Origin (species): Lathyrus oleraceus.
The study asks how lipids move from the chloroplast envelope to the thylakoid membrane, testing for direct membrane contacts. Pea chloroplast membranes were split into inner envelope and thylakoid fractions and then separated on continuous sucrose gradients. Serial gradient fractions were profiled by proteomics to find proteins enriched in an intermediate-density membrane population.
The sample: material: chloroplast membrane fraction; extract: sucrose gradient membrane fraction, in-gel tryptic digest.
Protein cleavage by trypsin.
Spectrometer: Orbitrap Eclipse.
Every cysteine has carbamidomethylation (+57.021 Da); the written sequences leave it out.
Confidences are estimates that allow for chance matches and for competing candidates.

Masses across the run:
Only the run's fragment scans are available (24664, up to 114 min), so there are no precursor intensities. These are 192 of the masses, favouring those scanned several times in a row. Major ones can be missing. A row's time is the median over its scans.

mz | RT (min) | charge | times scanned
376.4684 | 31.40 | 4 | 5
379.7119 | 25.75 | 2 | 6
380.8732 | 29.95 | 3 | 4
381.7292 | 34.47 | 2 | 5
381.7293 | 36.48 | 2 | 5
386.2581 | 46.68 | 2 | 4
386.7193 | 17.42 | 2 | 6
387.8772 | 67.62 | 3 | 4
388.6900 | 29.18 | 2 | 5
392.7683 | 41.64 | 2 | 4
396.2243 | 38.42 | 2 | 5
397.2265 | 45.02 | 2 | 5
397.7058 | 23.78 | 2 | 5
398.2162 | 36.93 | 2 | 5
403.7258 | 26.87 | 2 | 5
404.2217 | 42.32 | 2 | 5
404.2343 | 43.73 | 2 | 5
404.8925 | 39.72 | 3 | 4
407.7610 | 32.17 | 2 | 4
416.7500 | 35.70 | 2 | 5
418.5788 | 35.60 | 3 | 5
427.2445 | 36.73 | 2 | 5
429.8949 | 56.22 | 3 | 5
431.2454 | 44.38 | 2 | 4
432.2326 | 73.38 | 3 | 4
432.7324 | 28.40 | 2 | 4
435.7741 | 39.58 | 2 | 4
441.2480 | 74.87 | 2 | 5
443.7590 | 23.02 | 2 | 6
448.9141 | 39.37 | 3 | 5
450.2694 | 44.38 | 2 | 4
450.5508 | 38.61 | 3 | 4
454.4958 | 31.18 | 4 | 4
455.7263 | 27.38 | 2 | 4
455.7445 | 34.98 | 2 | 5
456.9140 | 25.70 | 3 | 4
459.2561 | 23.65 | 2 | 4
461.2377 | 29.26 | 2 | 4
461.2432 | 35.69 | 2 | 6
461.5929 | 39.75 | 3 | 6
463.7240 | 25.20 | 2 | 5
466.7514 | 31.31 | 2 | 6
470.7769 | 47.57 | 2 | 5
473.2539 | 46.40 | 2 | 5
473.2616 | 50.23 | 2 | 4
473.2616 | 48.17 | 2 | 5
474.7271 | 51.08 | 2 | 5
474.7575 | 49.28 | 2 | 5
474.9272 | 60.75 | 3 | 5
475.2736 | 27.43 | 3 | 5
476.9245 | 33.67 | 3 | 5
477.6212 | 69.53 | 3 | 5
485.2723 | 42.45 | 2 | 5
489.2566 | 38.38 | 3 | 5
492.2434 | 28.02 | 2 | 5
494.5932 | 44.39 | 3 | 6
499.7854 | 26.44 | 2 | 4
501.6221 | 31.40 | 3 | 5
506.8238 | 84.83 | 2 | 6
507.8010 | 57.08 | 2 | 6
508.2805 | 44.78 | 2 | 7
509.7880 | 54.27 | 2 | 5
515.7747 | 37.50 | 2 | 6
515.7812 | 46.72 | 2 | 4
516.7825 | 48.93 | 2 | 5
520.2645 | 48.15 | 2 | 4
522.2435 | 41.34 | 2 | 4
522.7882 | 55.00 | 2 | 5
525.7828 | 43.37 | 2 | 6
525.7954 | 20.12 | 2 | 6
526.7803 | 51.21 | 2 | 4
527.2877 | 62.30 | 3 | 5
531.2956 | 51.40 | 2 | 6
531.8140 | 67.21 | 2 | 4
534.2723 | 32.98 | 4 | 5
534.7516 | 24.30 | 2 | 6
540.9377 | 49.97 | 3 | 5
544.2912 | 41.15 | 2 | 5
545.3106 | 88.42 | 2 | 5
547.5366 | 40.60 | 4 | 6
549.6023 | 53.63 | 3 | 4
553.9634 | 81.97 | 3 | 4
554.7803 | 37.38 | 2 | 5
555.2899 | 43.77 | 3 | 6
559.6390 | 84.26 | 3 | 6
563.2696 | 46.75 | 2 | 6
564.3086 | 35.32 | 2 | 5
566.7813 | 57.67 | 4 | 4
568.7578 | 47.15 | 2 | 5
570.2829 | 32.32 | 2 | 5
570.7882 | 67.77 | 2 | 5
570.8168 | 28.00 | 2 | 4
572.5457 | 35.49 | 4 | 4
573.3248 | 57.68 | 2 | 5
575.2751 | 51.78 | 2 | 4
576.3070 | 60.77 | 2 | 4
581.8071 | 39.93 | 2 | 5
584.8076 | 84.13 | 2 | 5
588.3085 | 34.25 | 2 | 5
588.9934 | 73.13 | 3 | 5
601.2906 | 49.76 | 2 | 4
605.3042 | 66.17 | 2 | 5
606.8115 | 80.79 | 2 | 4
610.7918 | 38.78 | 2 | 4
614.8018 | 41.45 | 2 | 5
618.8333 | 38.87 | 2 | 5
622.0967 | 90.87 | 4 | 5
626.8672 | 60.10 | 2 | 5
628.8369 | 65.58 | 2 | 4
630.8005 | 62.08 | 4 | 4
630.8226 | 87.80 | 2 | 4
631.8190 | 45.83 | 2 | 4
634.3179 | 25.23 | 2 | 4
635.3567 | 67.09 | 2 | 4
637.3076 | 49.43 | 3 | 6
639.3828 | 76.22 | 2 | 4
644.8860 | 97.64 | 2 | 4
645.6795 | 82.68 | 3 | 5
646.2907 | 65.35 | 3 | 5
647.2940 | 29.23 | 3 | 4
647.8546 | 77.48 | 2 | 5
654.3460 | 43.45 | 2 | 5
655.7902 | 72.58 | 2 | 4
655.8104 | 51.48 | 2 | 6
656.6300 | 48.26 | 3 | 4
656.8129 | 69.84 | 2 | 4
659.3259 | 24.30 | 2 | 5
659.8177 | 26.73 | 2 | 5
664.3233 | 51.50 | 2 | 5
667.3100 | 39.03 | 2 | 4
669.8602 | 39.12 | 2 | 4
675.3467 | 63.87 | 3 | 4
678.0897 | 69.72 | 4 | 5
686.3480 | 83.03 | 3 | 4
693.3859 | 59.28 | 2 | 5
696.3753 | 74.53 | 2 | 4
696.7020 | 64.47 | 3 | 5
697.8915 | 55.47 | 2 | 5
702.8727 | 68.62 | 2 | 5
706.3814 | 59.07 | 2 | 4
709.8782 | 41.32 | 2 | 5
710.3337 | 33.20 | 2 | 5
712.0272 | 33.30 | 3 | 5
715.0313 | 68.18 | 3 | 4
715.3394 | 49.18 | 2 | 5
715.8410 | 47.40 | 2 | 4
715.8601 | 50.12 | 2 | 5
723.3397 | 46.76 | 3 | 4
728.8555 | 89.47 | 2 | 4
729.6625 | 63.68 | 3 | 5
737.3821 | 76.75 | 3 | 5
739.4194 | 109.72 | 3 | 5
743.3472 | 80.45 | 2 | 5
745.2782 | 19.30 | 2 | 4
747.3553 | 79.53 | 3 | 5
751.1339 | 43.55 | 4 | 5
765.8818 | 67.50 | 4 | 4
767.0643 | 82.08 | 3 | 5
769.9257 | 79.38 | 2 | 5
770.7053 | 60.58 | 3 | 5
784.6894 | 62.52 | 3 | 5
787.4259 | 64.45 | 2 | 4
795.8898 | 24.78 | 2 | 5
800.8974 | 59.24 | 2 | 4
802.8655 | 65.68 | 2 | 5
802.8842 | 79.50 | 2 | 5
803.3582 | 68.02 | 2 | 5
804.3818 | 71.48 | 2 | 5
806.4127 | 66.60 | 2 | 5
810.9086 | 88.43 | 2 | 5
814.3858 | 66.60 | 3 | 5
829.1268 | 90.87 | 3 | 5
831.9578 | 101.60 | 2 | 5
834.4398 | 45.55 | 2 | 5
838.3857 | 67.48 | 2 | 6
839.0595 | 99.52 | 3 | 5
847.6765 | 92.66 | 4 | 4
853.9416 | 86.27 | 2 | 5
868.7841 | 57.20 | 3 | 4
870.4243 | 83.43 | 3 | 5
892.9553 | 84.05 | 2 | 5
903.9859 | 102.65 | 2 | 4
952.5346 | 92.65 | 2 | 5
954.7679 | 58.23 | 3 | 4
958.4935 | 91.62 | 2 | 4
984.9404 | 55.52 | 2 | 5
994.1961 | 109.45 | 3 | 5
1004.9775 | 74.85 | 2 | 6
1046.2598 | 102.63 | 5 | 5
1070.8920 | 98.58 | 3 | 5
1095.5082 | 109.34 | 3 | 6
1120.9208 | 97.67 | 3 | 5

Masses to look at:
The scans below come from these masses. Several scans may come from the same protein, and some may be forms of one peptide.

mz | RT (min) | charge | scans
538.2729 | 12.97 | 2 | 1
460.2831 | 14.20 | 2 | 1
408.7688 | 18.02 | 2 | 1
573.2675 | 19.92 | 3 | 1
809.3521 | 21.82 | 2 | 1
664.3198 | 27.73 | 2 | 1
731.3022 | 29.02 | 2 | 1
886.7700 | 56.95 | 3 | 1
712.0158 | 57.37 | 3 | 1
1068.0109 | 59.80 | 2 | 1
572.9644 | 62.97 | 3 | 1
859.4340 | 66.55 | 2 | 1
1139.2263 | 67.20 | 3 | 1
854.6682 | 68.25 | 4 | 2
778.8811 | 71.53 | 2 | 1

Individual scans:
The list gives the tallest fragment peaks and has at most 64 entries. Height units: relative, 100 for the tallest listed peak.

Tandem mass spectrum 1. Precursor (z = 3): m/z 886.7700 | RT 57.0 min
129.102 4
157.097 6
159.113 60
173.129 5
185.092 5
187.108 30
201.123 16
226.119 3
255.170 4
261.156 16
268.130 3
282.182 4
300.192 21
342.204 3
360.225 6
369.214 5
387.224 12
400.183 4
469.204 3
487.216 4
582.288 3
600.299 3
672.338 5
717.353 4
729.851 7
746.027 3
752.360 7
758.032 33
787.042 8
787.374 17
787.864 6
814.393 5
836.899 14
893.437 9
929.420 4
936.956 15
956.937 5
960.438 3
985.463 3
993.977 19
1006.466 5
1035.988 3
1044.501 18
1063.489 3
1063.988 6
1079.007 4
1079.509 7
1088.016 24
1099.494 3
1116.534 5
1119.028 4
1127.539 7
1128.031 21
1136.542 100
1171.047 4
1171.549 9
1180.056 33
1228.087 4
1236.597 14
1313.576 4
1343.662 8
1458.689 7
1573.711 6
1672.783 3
ID: SVLSPSTNSLVDDQVRNENNEVNK
P(correct): 99%
Fragment ions: 1136.542 y20++; 159.113 a2+; 1180.056 y21++; 187.108 b2+; 1088.016 y19++; 300.192 b3+; 1128.031 y20-NH3++; 993.977 y17++; 1044.501 y18++; 787.374 y21+++ M+1; 201.123 int. LS; 261.156 y2+; 936.956 y16++; 836.899 y14++; 1236.597 y22++; 387.224 b4+; 893.437 y15++; 1171.549 y21-NH3++; 787.042 y21+++; 1343.662 y11+; 729.851 y12++; 1127.539 y20-H2O++; 1458.689 y12+; 1079.509 y19-NH3++; 1573.711 y13+; 360.225 y3+; 157.097 int. SP-CO; 1116.534 y9+; 185.092 int. SP; 369.214 b4-H2O+; 672.338 y11++; 173.129 int. LS-CO; 129.102 y1-H2O+; 487.216 int. PSTNS; 1228.087 y22-NH3++; 1079.007 y19-H2O++; 400.183 int. PSTN; 717.353 y6+; 1171.047 y21-H2O++; 282.182 b3-H2O+; 1672.783 y14+; 1035.988 y18-NH3++; 985.463 y17-NH3++; 960.438 y8+; 600.299 int. PSTNSL

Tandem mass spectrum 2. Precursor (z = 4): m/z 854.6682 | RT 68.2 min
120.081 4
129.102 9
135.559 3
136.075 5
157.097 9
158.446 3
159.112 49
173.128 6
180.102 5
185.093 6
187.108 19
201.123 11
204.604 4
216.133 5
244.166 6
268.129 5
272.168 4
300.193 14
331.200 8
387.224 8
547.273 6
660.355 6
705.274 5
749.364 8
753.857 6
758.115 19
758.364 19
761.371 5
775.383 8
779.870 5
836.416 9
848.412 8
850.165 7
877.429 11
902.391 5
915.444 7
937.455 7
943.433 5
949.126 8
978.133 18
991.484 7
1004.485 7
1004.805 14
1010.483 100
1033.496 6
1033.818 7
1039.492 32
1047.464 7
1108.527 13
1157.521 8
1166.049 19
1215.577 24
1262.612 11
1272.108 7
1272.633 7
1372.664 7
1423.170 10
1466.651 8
ID: SVLSPSTNSLVDDQVRNENN[+0.9840]EVNKDISESPK
P(correct): 25%
Also possible: SVLSPSTNSLVDDQVRN[+0.9840]ENNEVNKDISESPK (25%); SVLSPSTNSLVDDQVRNEN[+0.9840]NEVNKDISESPK (25%); SVLSPSTNSLVDDQVRNENNEVN[+0.9840]KDISESPK (20%)
These differ only in where the modification sits.
Fragment ions (top candidate): 1010.483 y27+++; 159.112 a2+; 1039.492 y28+++; 1215.577 y21++; 1166.049 y20++; 187.108 b2+; 758.364 y7-NH3+; 978.133 y26+++; 300.193 b3+; 1108.527 y19++; 877.429 y23+++; 201.123 int. LS; 1423.170 y25++; 129.102 y1-H2O+; 157.097 y3-H2O++; 949.126 y25+++; 387.224 b4+; 848.412 y22+++; 1157.521 y20-NH3++; 775.383 y7+; 331.200 y3+; 1272.108 y22++; 850.165 precursor-H2O++++; 1372.664 y24++; 937.455 y16++; 915.444 y24+++; 173.128 int. LS-CO; 185.093 int. SP; 660.355 y6+; 244.166 y2+; 547.273 y5+; 779.870 y28++++

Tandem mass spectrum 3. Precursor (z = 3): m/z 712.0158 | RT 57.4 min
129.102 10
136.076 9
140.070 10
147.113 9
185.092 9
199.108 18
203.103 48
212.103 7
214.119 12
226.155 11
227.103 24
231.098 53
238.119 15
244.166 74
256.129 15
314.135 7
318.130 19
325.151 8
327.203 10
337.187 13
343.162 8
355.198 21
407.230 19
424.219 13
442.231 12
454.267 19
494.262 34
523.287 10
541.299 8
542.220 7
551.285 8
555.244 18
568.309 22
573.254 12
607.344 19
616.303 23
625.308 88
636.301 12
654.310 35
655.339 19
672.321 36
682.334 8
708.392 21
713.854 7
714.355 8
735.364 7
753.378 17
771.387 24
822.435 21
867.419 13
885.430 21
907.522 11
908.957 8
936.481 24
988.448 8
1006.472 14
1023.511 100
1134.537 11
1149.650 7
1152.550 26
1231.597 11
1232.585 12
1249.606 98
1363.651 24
ID: TESPGTVVNPESNNTISYPK
P(correct): 99%
Fragment ions: 1023.511 y9+; 1249.606 y11+; 625.308 y11++; 244.166 y2+; 231.098 b2+; 203.103 a2+; 672.321 b7+; 654.310 b7-H2O+; 494.262 y4+; 1152.550 y10+; 227.103 int. PE; 1363.651 y12+; 771.387 b8+; 936.481 y8+; 616.303 y11-H2O++; 568.309 int. PGTVVN; 708.392 y6+; 355.198 int. PGTV; 885.430 b9+; 822.435 y7+; 607.344 y5+; 318.130 b3+; 454.267 int. PGTVV; 407.230 y3+; 199.108 int. PE-CO; 555.244 b6-H2O+; 753.378 b8-H2O+; 256.129 int. PGT; 238.119 int. PGT-H2O; 867.419 b9-H2O+; 214.119 int. VN; 573.254 b6+; 1232.585 y11-NH3+; 1231.597 y11-H2O+; 226.155 y2-H2O+; 1134.537 y10-H2O+; 129.102 y1-H2O+; 185.092 int. SP; 147.113 y1+; 136.076 immonium Y; 682.334 y12++; 908.957 y17++; 343.162 int. SPGT; 314.135 int. ESP; 212.103 int. NP; 542.220 int. PESNN

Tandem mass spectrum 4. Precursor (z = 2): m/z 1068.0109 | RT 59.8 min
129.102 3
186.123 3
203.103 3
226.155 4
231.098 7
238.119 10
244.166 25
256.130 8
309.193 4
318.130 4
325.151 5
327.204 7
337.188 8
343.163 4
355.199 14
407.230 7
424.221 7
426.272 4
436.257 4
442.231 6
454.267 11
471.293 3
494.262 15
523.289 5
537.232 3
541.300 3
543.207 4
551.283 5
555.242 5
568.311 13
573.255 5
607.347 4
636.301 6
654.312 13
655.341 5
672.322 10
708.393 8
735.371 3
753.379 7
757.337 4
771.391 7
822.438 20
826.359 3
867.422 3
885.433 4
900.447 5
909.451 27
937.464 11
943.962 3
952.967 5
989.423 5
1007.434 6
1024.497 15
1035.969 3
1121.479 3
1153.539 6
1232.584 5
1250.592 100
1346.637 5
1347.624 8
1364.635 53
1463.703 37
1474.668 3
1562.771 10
Relative to scan 3, the neutral mass is about 0.98 Da heavier. Shared peaks include that scan's b8+, b9+, y2+, y3+, y4+, y5+, y6+ and y7+. Moved by the same mass: scan 3's y8+ to 937.464, y9+ to 1024.497, y10+ to 1153.539, y11+ to 1250.592, y12+ to 1364.635.
ID: TESPGTVVNPESN[+0.9840]NTISYPK
P(correct): 95%
Fragment ions: 1250.592 y11+; 1364.635 y12+; 1463.703 y13+; 909.451 y17++; 244.166 y2+; 822.438 y7+; 1024.497 y9+; 494.262 y4+; 355.199 int. PGTV; 654.312 b7-H2O+; 568.311 int. PGTVVN; 454.267 int. PGTVV; 937.464 y8+; 238.119 int. PGT-H2O; 672.322 b7+; 1562.771 y14+; 256.130 int. PGT; 708.393 y6+; 753.379 b8-H2O+; 231.098 b2+; 771.391 b8+; 407.230 y3+; 1153.539 y10+; 952.967 y18++; 555.242 b6-H2O+; 900.447 y17-H2O++; 1346.637 y12-H2O+; 573.255 b6+; 1232.584 y11-H2O+; 607.347 y5+; 318.130 b3+; 543.207 int. PESN[+0.9840]N; 885.433 b9+; 226.155 y2-H2O+; 343.163 int. SPGT; 867.422 b9-H2O+; 129.102 y1-H2O+; 203.103 a2+; 943.962 y18-H2O++

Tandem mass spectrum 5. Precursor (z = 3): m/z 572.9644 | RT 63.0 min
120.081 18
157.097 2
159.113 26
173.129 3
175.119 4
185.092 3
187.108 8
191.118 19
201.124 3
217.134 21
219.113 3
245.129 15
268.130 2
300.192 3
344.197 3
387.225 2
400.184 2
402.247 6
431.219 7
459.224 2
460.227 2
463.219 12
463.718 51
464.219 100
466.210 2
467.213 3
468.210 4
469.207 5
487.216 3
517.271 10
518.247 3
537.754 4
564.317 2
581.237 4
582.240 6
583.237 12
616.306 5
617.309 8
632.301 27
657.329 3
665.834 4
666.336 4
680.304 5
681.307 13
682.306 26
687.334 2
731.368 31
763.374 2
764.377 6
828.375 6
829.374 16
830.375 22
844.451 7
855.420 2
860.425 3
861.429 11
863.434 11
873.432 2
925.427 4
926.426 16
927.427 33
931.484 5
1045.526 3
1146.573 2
Against scan 1, the neutral mass is about 941.42 Da lighter. Recurring here: that scan's b2+, b3+ and b4+. Moved by the same mass: scan 1's y9+ to 175.119 (y1+ here), y11+ to 402.247 (y3+ here), y12+ to 517.271 (y4+ here), y13+ to 632.301 (y5+ here), y14+ to 731.368 (y6+ here).
ID: SVLSPSTNSLVDDQVR
P(correct): 99%
Fragment ions: 731.368 y6+; 632.301 y5+; 159.113 a2+; 517.271 y4+; 187.108 b2+; 617.309 y11++; 844.451 y7+; 402.247 y3+; 931.484 y8+; 175.119 y1+; 666.336 y12++ M+1; 665.834 y12++; 1045.526 y9+; 487.216 int. PSTNS; 300.192 b3+; 855.420 b9-H2O+; 400.184 int. PSTN; 1146.573 y10+; 387.225 b4+; 873.432 b9+

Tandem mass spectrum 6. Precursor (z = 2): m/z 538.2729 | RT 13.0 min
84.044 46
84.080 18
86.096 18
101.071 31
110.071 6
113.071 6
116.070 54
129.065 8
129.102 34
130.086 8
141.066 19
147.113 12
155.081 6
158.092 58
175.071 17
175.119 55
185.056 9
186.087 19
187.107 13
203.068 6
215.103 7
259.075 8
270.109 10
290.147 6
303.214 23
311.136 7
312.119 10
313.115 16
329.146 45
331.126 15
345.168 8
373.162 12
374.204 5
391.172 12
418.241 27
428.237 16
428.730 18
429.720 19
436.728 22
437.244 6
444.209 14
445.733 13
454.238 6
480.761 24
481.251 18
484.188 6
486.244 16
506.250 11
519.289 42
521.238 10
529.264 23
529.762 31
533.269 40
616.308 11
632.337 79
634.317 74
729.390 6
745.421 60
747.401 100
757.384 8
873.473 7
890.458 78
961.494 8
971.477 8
ID: DSQLVDKDR
P(correct): 99%
Fragment ions: 632.337 y5+; 745.421 y6+; 158.092 y1-NH3+; 175.119 y1+; 84.044 immonium Q-NH3; 533.269 y4+; 101.071 immonium Q; 529.762 precursor-NH3++; 418.241 y3+; 480.761 y8++; 529.264 precursor-H2O++; 84.080 immonium K-NH3; 86.096 immonium L/I; 428.730 y7-NH3++; 175.071 a2+; 313.115 b3-H2O+; 428.237 y7-H2O++; 331.126 b3+; 444.209 b4+; 185.056 b2-H2O+; 873.473 y7+; 437.244 y7++; 203.068 b2+; 290.147 y2+

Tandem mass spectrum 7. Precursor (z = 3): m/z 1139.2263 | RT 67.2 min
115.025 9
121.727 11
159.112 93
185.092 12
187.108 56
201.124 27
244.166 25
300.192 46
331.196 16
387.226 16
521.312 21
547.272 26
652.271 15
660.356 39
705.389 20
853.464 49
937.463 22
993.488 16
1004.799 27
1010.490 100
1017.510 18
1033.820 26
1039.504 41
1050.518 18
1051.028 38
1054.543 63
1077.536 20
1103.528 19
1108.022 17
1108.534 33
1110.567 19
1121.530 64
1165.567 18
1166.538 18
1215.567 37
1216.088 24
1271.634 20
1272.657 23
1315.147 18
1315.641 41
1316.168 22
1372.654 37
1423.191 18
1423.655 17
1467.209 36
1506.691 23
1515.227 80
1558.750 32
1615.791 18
Against scan 1, this peptide measures about 757.37 Da heavier. Shared peaks include that scan's b2+, b3+ and b4+. Moved by the same mass, divided by the ion's charge: that scan's y17++ to 1372.654 (y24++ here), y18++ to 1423.191 (y25++ here), y20++ to 1515.227 (y27++ here), y21++ to 1558.750 (y28++ here).
ID: SVLSPSTN[+0.9840]SLVDDQVRNENNEVNKDISESPK
P(correct): 50%
Also possible: SVLSPSTNSLVDDQVRN[+0.9840]ENNEVNKDISESPK (10%); SVLSPSTNSLVDDQVRNENN[+0.9840]EVNKDISESPK (10%); SVLSPSTNSLVDDQVRNENNEVNKDISESPK isolated at M+1 (10%)
Deamidation and a 13C precursor both add about 1 Da.
Fragment ions (top candidate): 159.112 a2+; 1515.227 y27++; 187.108 b2+; 300.192 b3+; 1315.641 y23++ M+1; 660.356 y6+; 1051.028 y18++ M+1; 1372.654 y24++; 1558.750 y28++; 201.124 int. LS; 547.272 y5+; 244.166 y2+; 1506.691 y27-NH3++; 1271.634 y22++; 1165.567 y20++; 1315.147 y23++; 1017.510 y9+; 1423.191 y25++; 1050.518 y18++; 1108.022 y19++; 387.226 b4+; 331.196 y3+; 185.092 int. SP

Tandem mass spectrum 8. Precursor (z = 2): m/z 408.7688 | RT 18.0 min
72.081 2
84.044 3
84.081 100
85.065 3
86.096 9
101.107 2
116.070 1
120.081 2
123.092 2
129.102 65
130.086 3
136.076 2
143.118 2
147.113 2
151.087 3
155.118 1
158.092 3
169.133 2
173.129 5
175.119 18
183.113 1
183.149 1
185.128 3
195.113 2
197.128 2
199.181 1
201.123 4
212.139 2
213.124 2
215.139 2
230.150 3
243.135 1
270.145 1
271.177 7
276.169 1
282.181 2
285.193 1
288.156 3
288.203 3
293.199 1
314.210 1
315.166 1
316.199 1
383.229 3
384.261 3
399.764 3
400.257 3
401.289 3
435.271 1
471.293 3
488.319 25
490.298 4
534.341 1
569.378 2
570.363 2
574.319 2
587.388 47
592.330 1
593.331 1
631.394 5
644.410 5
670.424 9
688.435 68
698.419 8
ID: KTVSLLR
P(correct): 99%
Fragment ions: 84.081 immonium K-NH3; 688.435 y6+; 587.388 y5+; 488.319 y4+; 175.119 y1+; 86.096 immonium L/I; 670.424 y6-H2O+; 271.177 y2-NH3+; 173.129 int. TV-CO; 201.123 int. TV; 400.257 precursor-NH3++; 399.764 precursor-H2O++; 158.092 y1-NH3+; 471.293 y4-NH3+; 401.289 y3+; 230.150 b2+; 288.203 y2+; 384.261 y3-NH3+; 288.156 int. TVS; 101.107 a1+; 72.081 immonium V; 212.139 b2-H2O+; 569.378 y5-H2O+; 213.124 b2-NH3+; 570.363 y5-NH3+; 183.113 int. TV-H2O; 270.145 int. TVS-H2O; 285.193 y5-H2O++; 314.210 int. SLL

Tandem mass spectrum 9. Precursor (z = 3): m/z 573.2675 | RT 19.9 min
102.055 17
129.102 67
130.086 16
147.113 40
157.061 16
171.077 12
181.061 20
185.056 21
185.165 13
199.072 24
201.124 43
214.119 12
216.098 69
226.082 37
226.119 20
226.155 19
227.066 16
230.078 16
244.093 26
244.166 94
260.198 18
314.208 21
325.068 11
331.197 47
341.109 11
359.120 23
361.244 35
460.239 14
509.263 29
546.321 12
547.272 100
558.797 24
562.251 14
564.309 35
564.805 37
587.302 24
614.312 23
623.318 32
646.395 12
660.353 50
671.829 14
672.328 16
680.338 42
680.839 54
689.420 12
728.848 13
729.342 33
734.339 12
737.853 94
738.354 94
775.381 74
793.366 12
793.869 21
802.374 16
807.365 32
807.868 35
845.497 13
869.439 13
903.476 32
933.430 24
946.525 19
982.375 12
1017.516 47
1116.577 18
ID: NEN[+0.9840]NEVNKDISESPK
P(correct): 95%
Fragment ions: 547.272 y5+; 738.354 y13++ M+1; 737.853 y13++; 244.166 y2+; 775.381 y7+; 216.098 a2+; 129.102 y1-H2O+; 680.839 y12++ M+1; 660.353 y6+; 1017.516 y9+; 331.197 y3+; 201.124 int. IS; 680.338 y12++; 147.113 y1+; 226.082 b2-H2O+; 729.342 y13-NH3++; 903.476 y8+; 623.318 y11++; 509.263 y9++; 244.093 b2+; 558.797 y10++; 614.312 y11-H2O++; 359.120 b3+; 793.869 y14-NH3++; 226.155 y2-H2O+; 1116.577 y10+; 102.055 immonium E; 230.078 int. N[+0.9840]N; 130.086 y1-NH3+; 227.066 b2-NH3+; 802.374 y14++; 672.328 y12-NH3++ M+1; 460.239 y4+; 671.829 y12-NH3++; 728.848 y13-H2O++; 214.119 int. VN; 793.366 y14-H2O++; 341.109 b3-H2O+

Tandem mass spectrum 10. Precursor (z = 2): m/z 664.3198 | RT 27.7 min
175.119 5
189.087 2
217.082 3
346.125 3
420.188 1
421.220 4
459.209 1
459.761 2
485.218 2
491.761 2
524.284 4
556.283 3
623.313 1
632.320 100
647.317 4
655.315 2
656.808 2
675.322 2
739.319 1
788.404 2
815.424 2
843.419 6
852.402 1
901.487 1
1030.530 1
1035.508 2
ID: SEELIRDM[+15.9949]YR
P(correct): 99%
Fragment ions: 632.320 precursor-CH4SO++; 843.419 b7+; 175.119 y1+; 524.284 y8-CH4SO++; 421.220 y3-CH4SO+; 556.283 y8++; 346.125 b3+; 217.082 b2+; 655.315 precursor-H2O++; 189.087 a2+; 485.218 y3+; 815.424 a7+; 459.761 y7-CH4SO++; 491.761 y7++; 852.402 y6-NH3+; 459.209 b4+; 739.319 y5-NH3+

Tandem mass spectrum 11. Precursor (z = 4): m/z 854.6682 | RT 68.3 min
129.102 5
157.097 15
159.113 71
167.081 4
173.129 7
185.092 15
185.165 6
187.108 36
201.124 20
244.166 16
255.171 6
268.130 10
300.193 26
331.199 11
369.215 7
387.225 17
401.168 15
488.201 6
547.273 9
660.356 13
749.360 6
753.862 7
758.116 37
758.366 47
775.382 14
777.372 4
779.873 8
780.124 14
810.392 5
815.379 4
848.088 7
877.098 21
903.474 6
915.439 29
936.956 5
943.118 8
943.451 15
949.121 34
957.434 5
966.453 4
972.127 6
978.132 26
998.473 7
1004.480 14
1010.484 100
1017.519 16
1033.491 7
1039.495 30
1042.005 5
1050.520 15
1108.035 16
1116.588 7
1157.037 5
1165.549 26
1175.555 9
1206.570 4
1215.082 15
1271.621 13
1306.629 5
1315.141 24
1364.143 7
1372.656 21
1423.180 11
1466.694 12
Against scan 9, the neutral mass is about 1697.86 Da heavier. Recurring here: scan 9's y2+, y3+, y5+, y6+, y7+, y8+, y9+ and y10+.
ID: SVLSPSTN[+0.9840]SLVDDQVRNENNEVNKDISESPK
P(correct): 98%
Fragment ions: 1010.484 y27+++; 159.113 a2+; 187.108 b2+; 949.121 y25+++; 1039.495 y28+++; 915.439 y24+++; 300.193 b3+; 978.132 y26+++; 1165.549 y20++; 1315.141 y23++; 1372.656 y24++; 877.098 y23+++; 201.124 int. LS; 387.225 b4+; 1108.035 y19++; 244.166 y2+; 1017.519 y9+; 1215.082 y21++; 157.097 y3-H2O++; 1050.520 y18++; 185.092 int. SP; 401.168 int. PSTN[+0.9840]; 780.124 y28++++ M+1; 775.382 y7+; 1271.621 y22++; 660.356 y6+; 1466.694 y26++; 1423.180 y25++; 331.199 y3+; 547.273 y5+; 779.873 y28++++; 1116.588 y10+; 1364.143 y24-NH3++; 848.088 y22+++; 173.129 int. LS-CO; 369.215 b4-H2O+; 903.474 y8+; 488.201 int. PSTN[+0.9840]S; 936.956 y16++; 129.102 y1-H2O+; 1157.037 y20-NH3++; 810.392 y21+++; 1042.005 y18-NH3++; 1306.629 y23-NH3++; 777.372 y20+++; 167.081 int. SP-H2O; 1206.570 y21-NH3++

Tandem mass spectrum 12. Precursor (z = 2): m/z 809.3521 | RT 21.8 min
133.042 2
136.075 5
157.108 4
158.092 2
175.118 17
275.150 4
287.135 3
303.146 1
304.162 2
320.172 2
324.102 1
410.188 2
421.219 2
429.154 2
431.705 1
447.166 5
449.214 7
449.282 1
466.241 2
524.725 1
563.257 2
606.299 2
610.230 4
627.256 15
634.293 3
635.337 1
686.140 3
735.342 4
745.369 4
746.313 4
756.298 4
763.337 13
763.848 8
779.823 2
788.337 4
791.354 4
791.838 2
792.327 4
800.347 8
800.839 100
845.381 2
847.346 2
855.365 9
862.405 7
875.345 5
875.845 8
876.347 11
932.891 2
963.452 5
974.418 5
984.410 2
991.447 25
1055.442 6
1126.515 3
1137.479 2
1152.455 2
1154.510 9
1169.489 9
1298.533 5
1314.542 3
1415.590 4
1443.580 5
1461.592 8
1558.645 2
ID: RYENAEVEYCER
P(correct): 99%
Fragment ions: 800.839 precursor-NH3++; 991.447 b8+; 175.118 y1+; 627.256 y4+; 763.337 b6+; 855.365 y6+; 1169.489 y9+; 1154.510 b9+; 1461.592 y11+; 800.347 precursor-H2O++; 862.405 b7+; 449.214 b3+; 1055.442 y8+; 1443.580 b11+; 447.166 y3-NH3+; 136.075 immonium Y; 963.452 a8+; 1298.533 y10+; 974.418 b8-NH3+; 746.313 b6-NH3+; 157.108 y1-H2O+; 1415.590 a11+; 610.230 y4-NH3+; 756.298 y5+; 735.342 a6+; 634.293 b5+; 1314.542 b10+; 1126.515 a9+; 287.135 y2-NH3+; 984.410 y7+; 1152.455 y9-NH3+; 563.257 b4+; 845.381 b7-NH3+; 304.162 y2+; 133.042 immonium C(cam); 606.299 a5+; 1137.479 b9-NH3+; 158.092 y1-NH3+; 421.219 a3+; 320.172 b2+; 431.705 b7++; 303.146 b2-NH3+; 324.102 int. YC

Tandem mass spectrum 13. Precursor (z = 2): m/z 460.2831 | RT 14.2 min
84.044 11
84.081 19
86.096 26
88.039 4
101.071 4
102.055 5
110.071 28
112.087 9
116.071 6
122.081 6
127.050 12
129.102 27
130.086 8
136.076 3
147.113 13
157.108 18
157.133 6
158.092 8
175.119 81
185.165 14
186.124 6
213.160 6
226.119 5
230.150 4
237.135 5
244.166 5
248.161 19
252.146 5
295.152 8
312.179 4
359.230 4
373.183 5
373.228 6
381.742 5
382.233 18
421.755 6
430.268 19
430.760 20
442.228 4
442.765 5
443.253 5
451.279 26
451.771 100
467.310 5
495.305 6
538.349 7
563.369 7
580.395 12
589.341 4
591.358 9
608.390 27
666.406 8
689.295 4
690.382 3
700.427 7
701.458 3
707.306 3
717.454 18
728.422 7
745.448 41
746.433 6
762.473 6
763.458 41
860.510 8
ID: RPQLLHR
P(correct): 99%
Fragment ions: 451.771 precursor-NH3++; 175.119 y1+; 763.458 y6+; 745.448 b6+; 110.071 immonium H; 608.390 b5+; 86.096 immonium L/I; 451.279 precursor-H2O++; 717.454 a6+; 157.108 y1-H2O+; 382.233 y6++; 580.395 a5+; 84.044 immonium Q-NH3; 591.358 b5-NH3+; 112.087 immonium R-NH3; 666.406 y5+; 158.092 y1-NH3+; 295.152 y2-NH3+; 728.422 b6-NH3+; 538.349 y4+; 495.305 b4+; 373.228 b6++; 746.433 y6-NH3+; 226.119 int. PQ; 467.310 a4+; 237.135 b2-NH3+; 101.071 immonium Q; 312.179 y2+

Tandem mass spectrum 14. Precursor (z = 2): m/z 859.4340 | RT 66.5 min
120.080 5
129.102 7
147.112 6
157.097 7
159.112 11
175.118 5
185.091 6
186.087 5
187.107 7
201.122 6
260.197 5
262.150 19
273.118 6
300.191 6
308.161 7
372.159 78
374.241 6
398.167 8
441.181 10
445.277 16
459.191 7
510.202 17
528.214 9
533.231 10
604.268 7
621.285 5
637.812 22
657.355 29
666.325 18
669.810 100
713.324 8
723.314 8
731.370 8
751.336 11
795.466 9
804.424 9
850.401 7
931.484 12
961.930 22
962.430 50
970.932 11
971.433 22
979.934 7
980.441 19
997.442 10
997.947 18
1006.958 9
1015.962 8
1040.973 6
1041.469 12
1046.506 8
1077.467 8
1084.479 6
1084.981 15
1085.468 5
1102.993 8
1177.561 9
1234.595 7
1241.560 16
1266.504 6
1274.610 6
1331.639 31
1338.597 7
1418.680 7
Relative to scan 5, the neutral mass is about 0.98 Da heavier. Recurring here: scan 5's b2+, b3+, y1+, y6+ and y8+. Moved by the same mass, divided by the ion's charge: that scan's y9+ to 1046.506, y12++ to 666.325.
ID: SVLSPSTN[+0.9840]SLVDDQVR
P(correct): 90%
Fragment ions: 1331.639 y12+; 666.325 y12++; 931.484 y8+; 159.112 a2+; 731.370 y6+; 1046.506 y9+; 187.107 b2+; 1418.680 y13+; 1234.595 y11+; 300.191 b3+; 175.118 y1+

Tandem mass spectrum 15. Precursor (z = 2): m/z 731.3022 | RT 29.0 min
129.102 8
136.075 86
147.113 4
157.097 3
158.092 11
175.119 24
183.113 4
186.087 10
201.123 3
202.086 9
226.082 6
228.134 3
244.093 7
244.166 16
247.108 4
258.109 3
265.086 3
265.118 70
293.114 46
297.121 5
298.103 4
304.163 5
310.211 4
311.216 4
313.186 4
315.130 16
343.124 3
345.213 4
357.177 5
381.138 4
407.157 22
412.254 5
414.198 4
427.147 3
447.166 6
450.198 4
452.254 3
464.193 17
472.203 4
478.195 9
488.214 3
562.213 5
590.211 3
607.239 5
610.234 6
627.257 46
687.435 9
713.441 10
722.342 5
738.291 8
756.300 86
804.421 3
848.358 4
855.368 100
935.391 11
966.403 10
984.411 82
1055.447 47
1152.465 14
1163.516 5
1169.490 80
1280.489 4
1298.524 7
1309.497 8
Relative to scan 12, the neutral mass is about 156.10 Da lighter. The peaks in common include scan 12's y2+, y4+, y5+, y6+, y7+, y8+, y9+ and y10+. Moved by the same mass: that scan's b3+ to 293.114 (b2+ here), b4+ to 407.157 (b3+ here), b5+ to 478.195 (b4+ here), b6+ to 607.239 (b5+ here).
ID: YENAEVEYCER
P(correct): 99%
Fragment ions: 855.368 y6+; 136.075 immonium Y; 756.300 y5+; 984.411 y7+; 1169.490 y9+; 265.118 a2+; 1055.447 y8+; 293.114 b2+; 627.257 y4+; 175.119 y1+; 407.157 b3+; 464.193 y3+; 315.130 int. ENA; 1152.465 y9-NH3+; 158.092 y1-NH3+; 966.403 y7-H2O+; 186.087 int. NA; 478.195 b4+; 738.291 y5-H2O+; 1298.524 y10+; 244.093 int. EN; 610.234 y4-NH3+; 447.166 y3-NH3+; 226.082 int. EN-H2O; 607.239 b5+; 297.121 int. ENA-H2O; 304.163 y2+; 450.198 a4+; 414.198 int. NAEV; 590.211 b5-NH3+

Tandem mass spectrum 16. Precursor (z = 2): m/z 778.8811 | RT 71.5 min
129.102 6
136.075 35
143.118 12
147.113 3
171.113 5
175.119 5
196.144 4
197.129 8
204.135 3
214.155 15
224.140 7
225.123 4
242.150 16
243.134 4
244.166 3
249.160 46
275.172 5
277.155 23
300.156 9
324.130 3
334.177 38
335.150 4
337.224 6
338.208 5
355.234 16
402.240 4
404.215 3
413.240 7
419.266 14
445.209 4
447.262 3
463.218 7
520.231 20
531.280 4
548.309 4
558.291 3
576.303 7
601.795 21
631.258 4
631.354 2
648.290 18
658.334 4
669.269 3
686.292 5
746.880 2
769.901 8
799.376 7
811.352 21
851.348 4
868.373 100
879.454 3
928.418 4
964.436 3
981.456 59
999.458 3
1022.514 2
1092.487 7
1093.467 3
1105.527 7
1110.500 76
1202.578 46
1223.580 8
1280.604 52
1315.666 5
ID: YLGIELGYQGQCR
P(correct): 99%
Fragment ions: 868.373 y7+; 1110.500 y9+; 981.456 y8+; 1280.604 y11+; 249.160 a2+; 334.177 b3+; 136.075 immonium Y; 277.155 b2+; 811.352 y6+; 520.231 y4+; 648.290 y5+; 419.266 a4+; 143.118 int. LG-CO; 300.156 int. GIE; 1223.580 y10+; 576.303 b5+; 413.240 int. LGIE; 1092.487 y9-H2O+; 463.218 int. ELGY; 171.113 int. LG; 175.119 y1+; 243.134 int. IE; 851.348 y7-NH3+; 548.309 a5+; 335.150 y2+; 631.258 y5-NH3+; 225.123 int. IE-H2O; 558.291 b5-H2O+; 964.436 y8-NH3+; 447.262 b4+; 1093.467 y9-NH3+

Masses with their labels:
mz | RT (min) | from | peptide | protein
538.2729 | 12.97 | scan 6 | DSQLVDKDR | PORR domain-containing protein (A0A9D5AYY2)
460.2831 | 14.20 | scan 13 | RPQLLHR | Inactive ATP-dependent zinc metalloprotease FTSHI 1 (A0A9D4VH19)
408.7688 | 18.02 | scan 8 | KTVSLLR | Inactive ATP-dependent zinc metalloprotease FTSHI 1 (A0A9D4VH19)
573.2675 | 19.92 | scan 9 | NEN[+0.9840]NEVNKDISESPK | SLH domain-containing protein (A0A9D5BIE7)
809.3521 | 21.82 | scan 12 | RYENAEVEYCER | Inactive ATP-dependent zinc metalloprotease FTSHI 1 (A0A9D4VH19)
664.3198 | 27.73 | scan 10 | SEELIRDM[+15.9949]YR | Inactive ATP-dependent zinc metalloprotease FTSHI 1 (A0A9D4VH19)
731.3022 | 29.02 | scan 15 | YENAEVEYCER | Inactive ATP-dependent zinc metalloprotease FTSHI 1 (A0A9D4VH19)
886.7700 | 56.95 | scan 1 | SVLSPSTNSLVDDQVRNENNEVNK | SLH domain-containing protein (A0A9D5BIE7)
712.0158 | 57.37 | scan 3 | TESPGTVVNPESNNTISYPK | SLH domain-containing protein (A0A9D5BIE7)
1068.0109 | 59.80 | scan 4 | TESPGTVVNPESN[+0.9840]NTISYPK | SLH domain-containing protein (A0A9D5BIE7)
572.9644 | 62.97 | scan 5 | SVLSPSTNSLVDDQVR | SLH domain-containing protein (A0A9D5BIE7)
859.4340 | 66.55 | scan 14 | SVLSPSTN[+0.9840]SLVDDQVR | SLH domain-containing protein (A0A9D5BIE7)
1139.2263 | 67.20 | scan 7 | SVLSPSTN[+0.9840]SLVDDQVRNENNEVNKDISESPK (uncertain) | SLH domain-containing protein (A0A9D5BIE7), if the peptide is right
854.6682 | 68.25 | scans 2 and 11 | SVLSPSTN[+0.9840]SLVDDQVRNENNEVNKDISESPK | SLH domain-containing protein (A0A9D5BIE7)
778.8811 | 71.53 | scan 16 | YLGIELGYQGQCR | Inactive ATP-dependent zinc metalloprotease FTSHI 1 (A0A9D4VH19)

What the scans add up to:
- Scans 1, 2, 3, 4, 5, 9, 11 and 14: 5 peptides of SLH domain-containing protein (KIW84_012805, A0A9D5BIE7). These scans cover residues 337-356 and 397-427 of its 983 residues. Scan 7 may belong here too.
- Scans 8, 10, 12, 13, 15 and 16: 6 peptides of Inactive ATP-dependent zinc metalloprotease FTSHI 1 (KIW84_070709, A0A9D4VH19). These scans cover residues 660-672, 689-700, 728-734 and 830-846 of its 912 residues.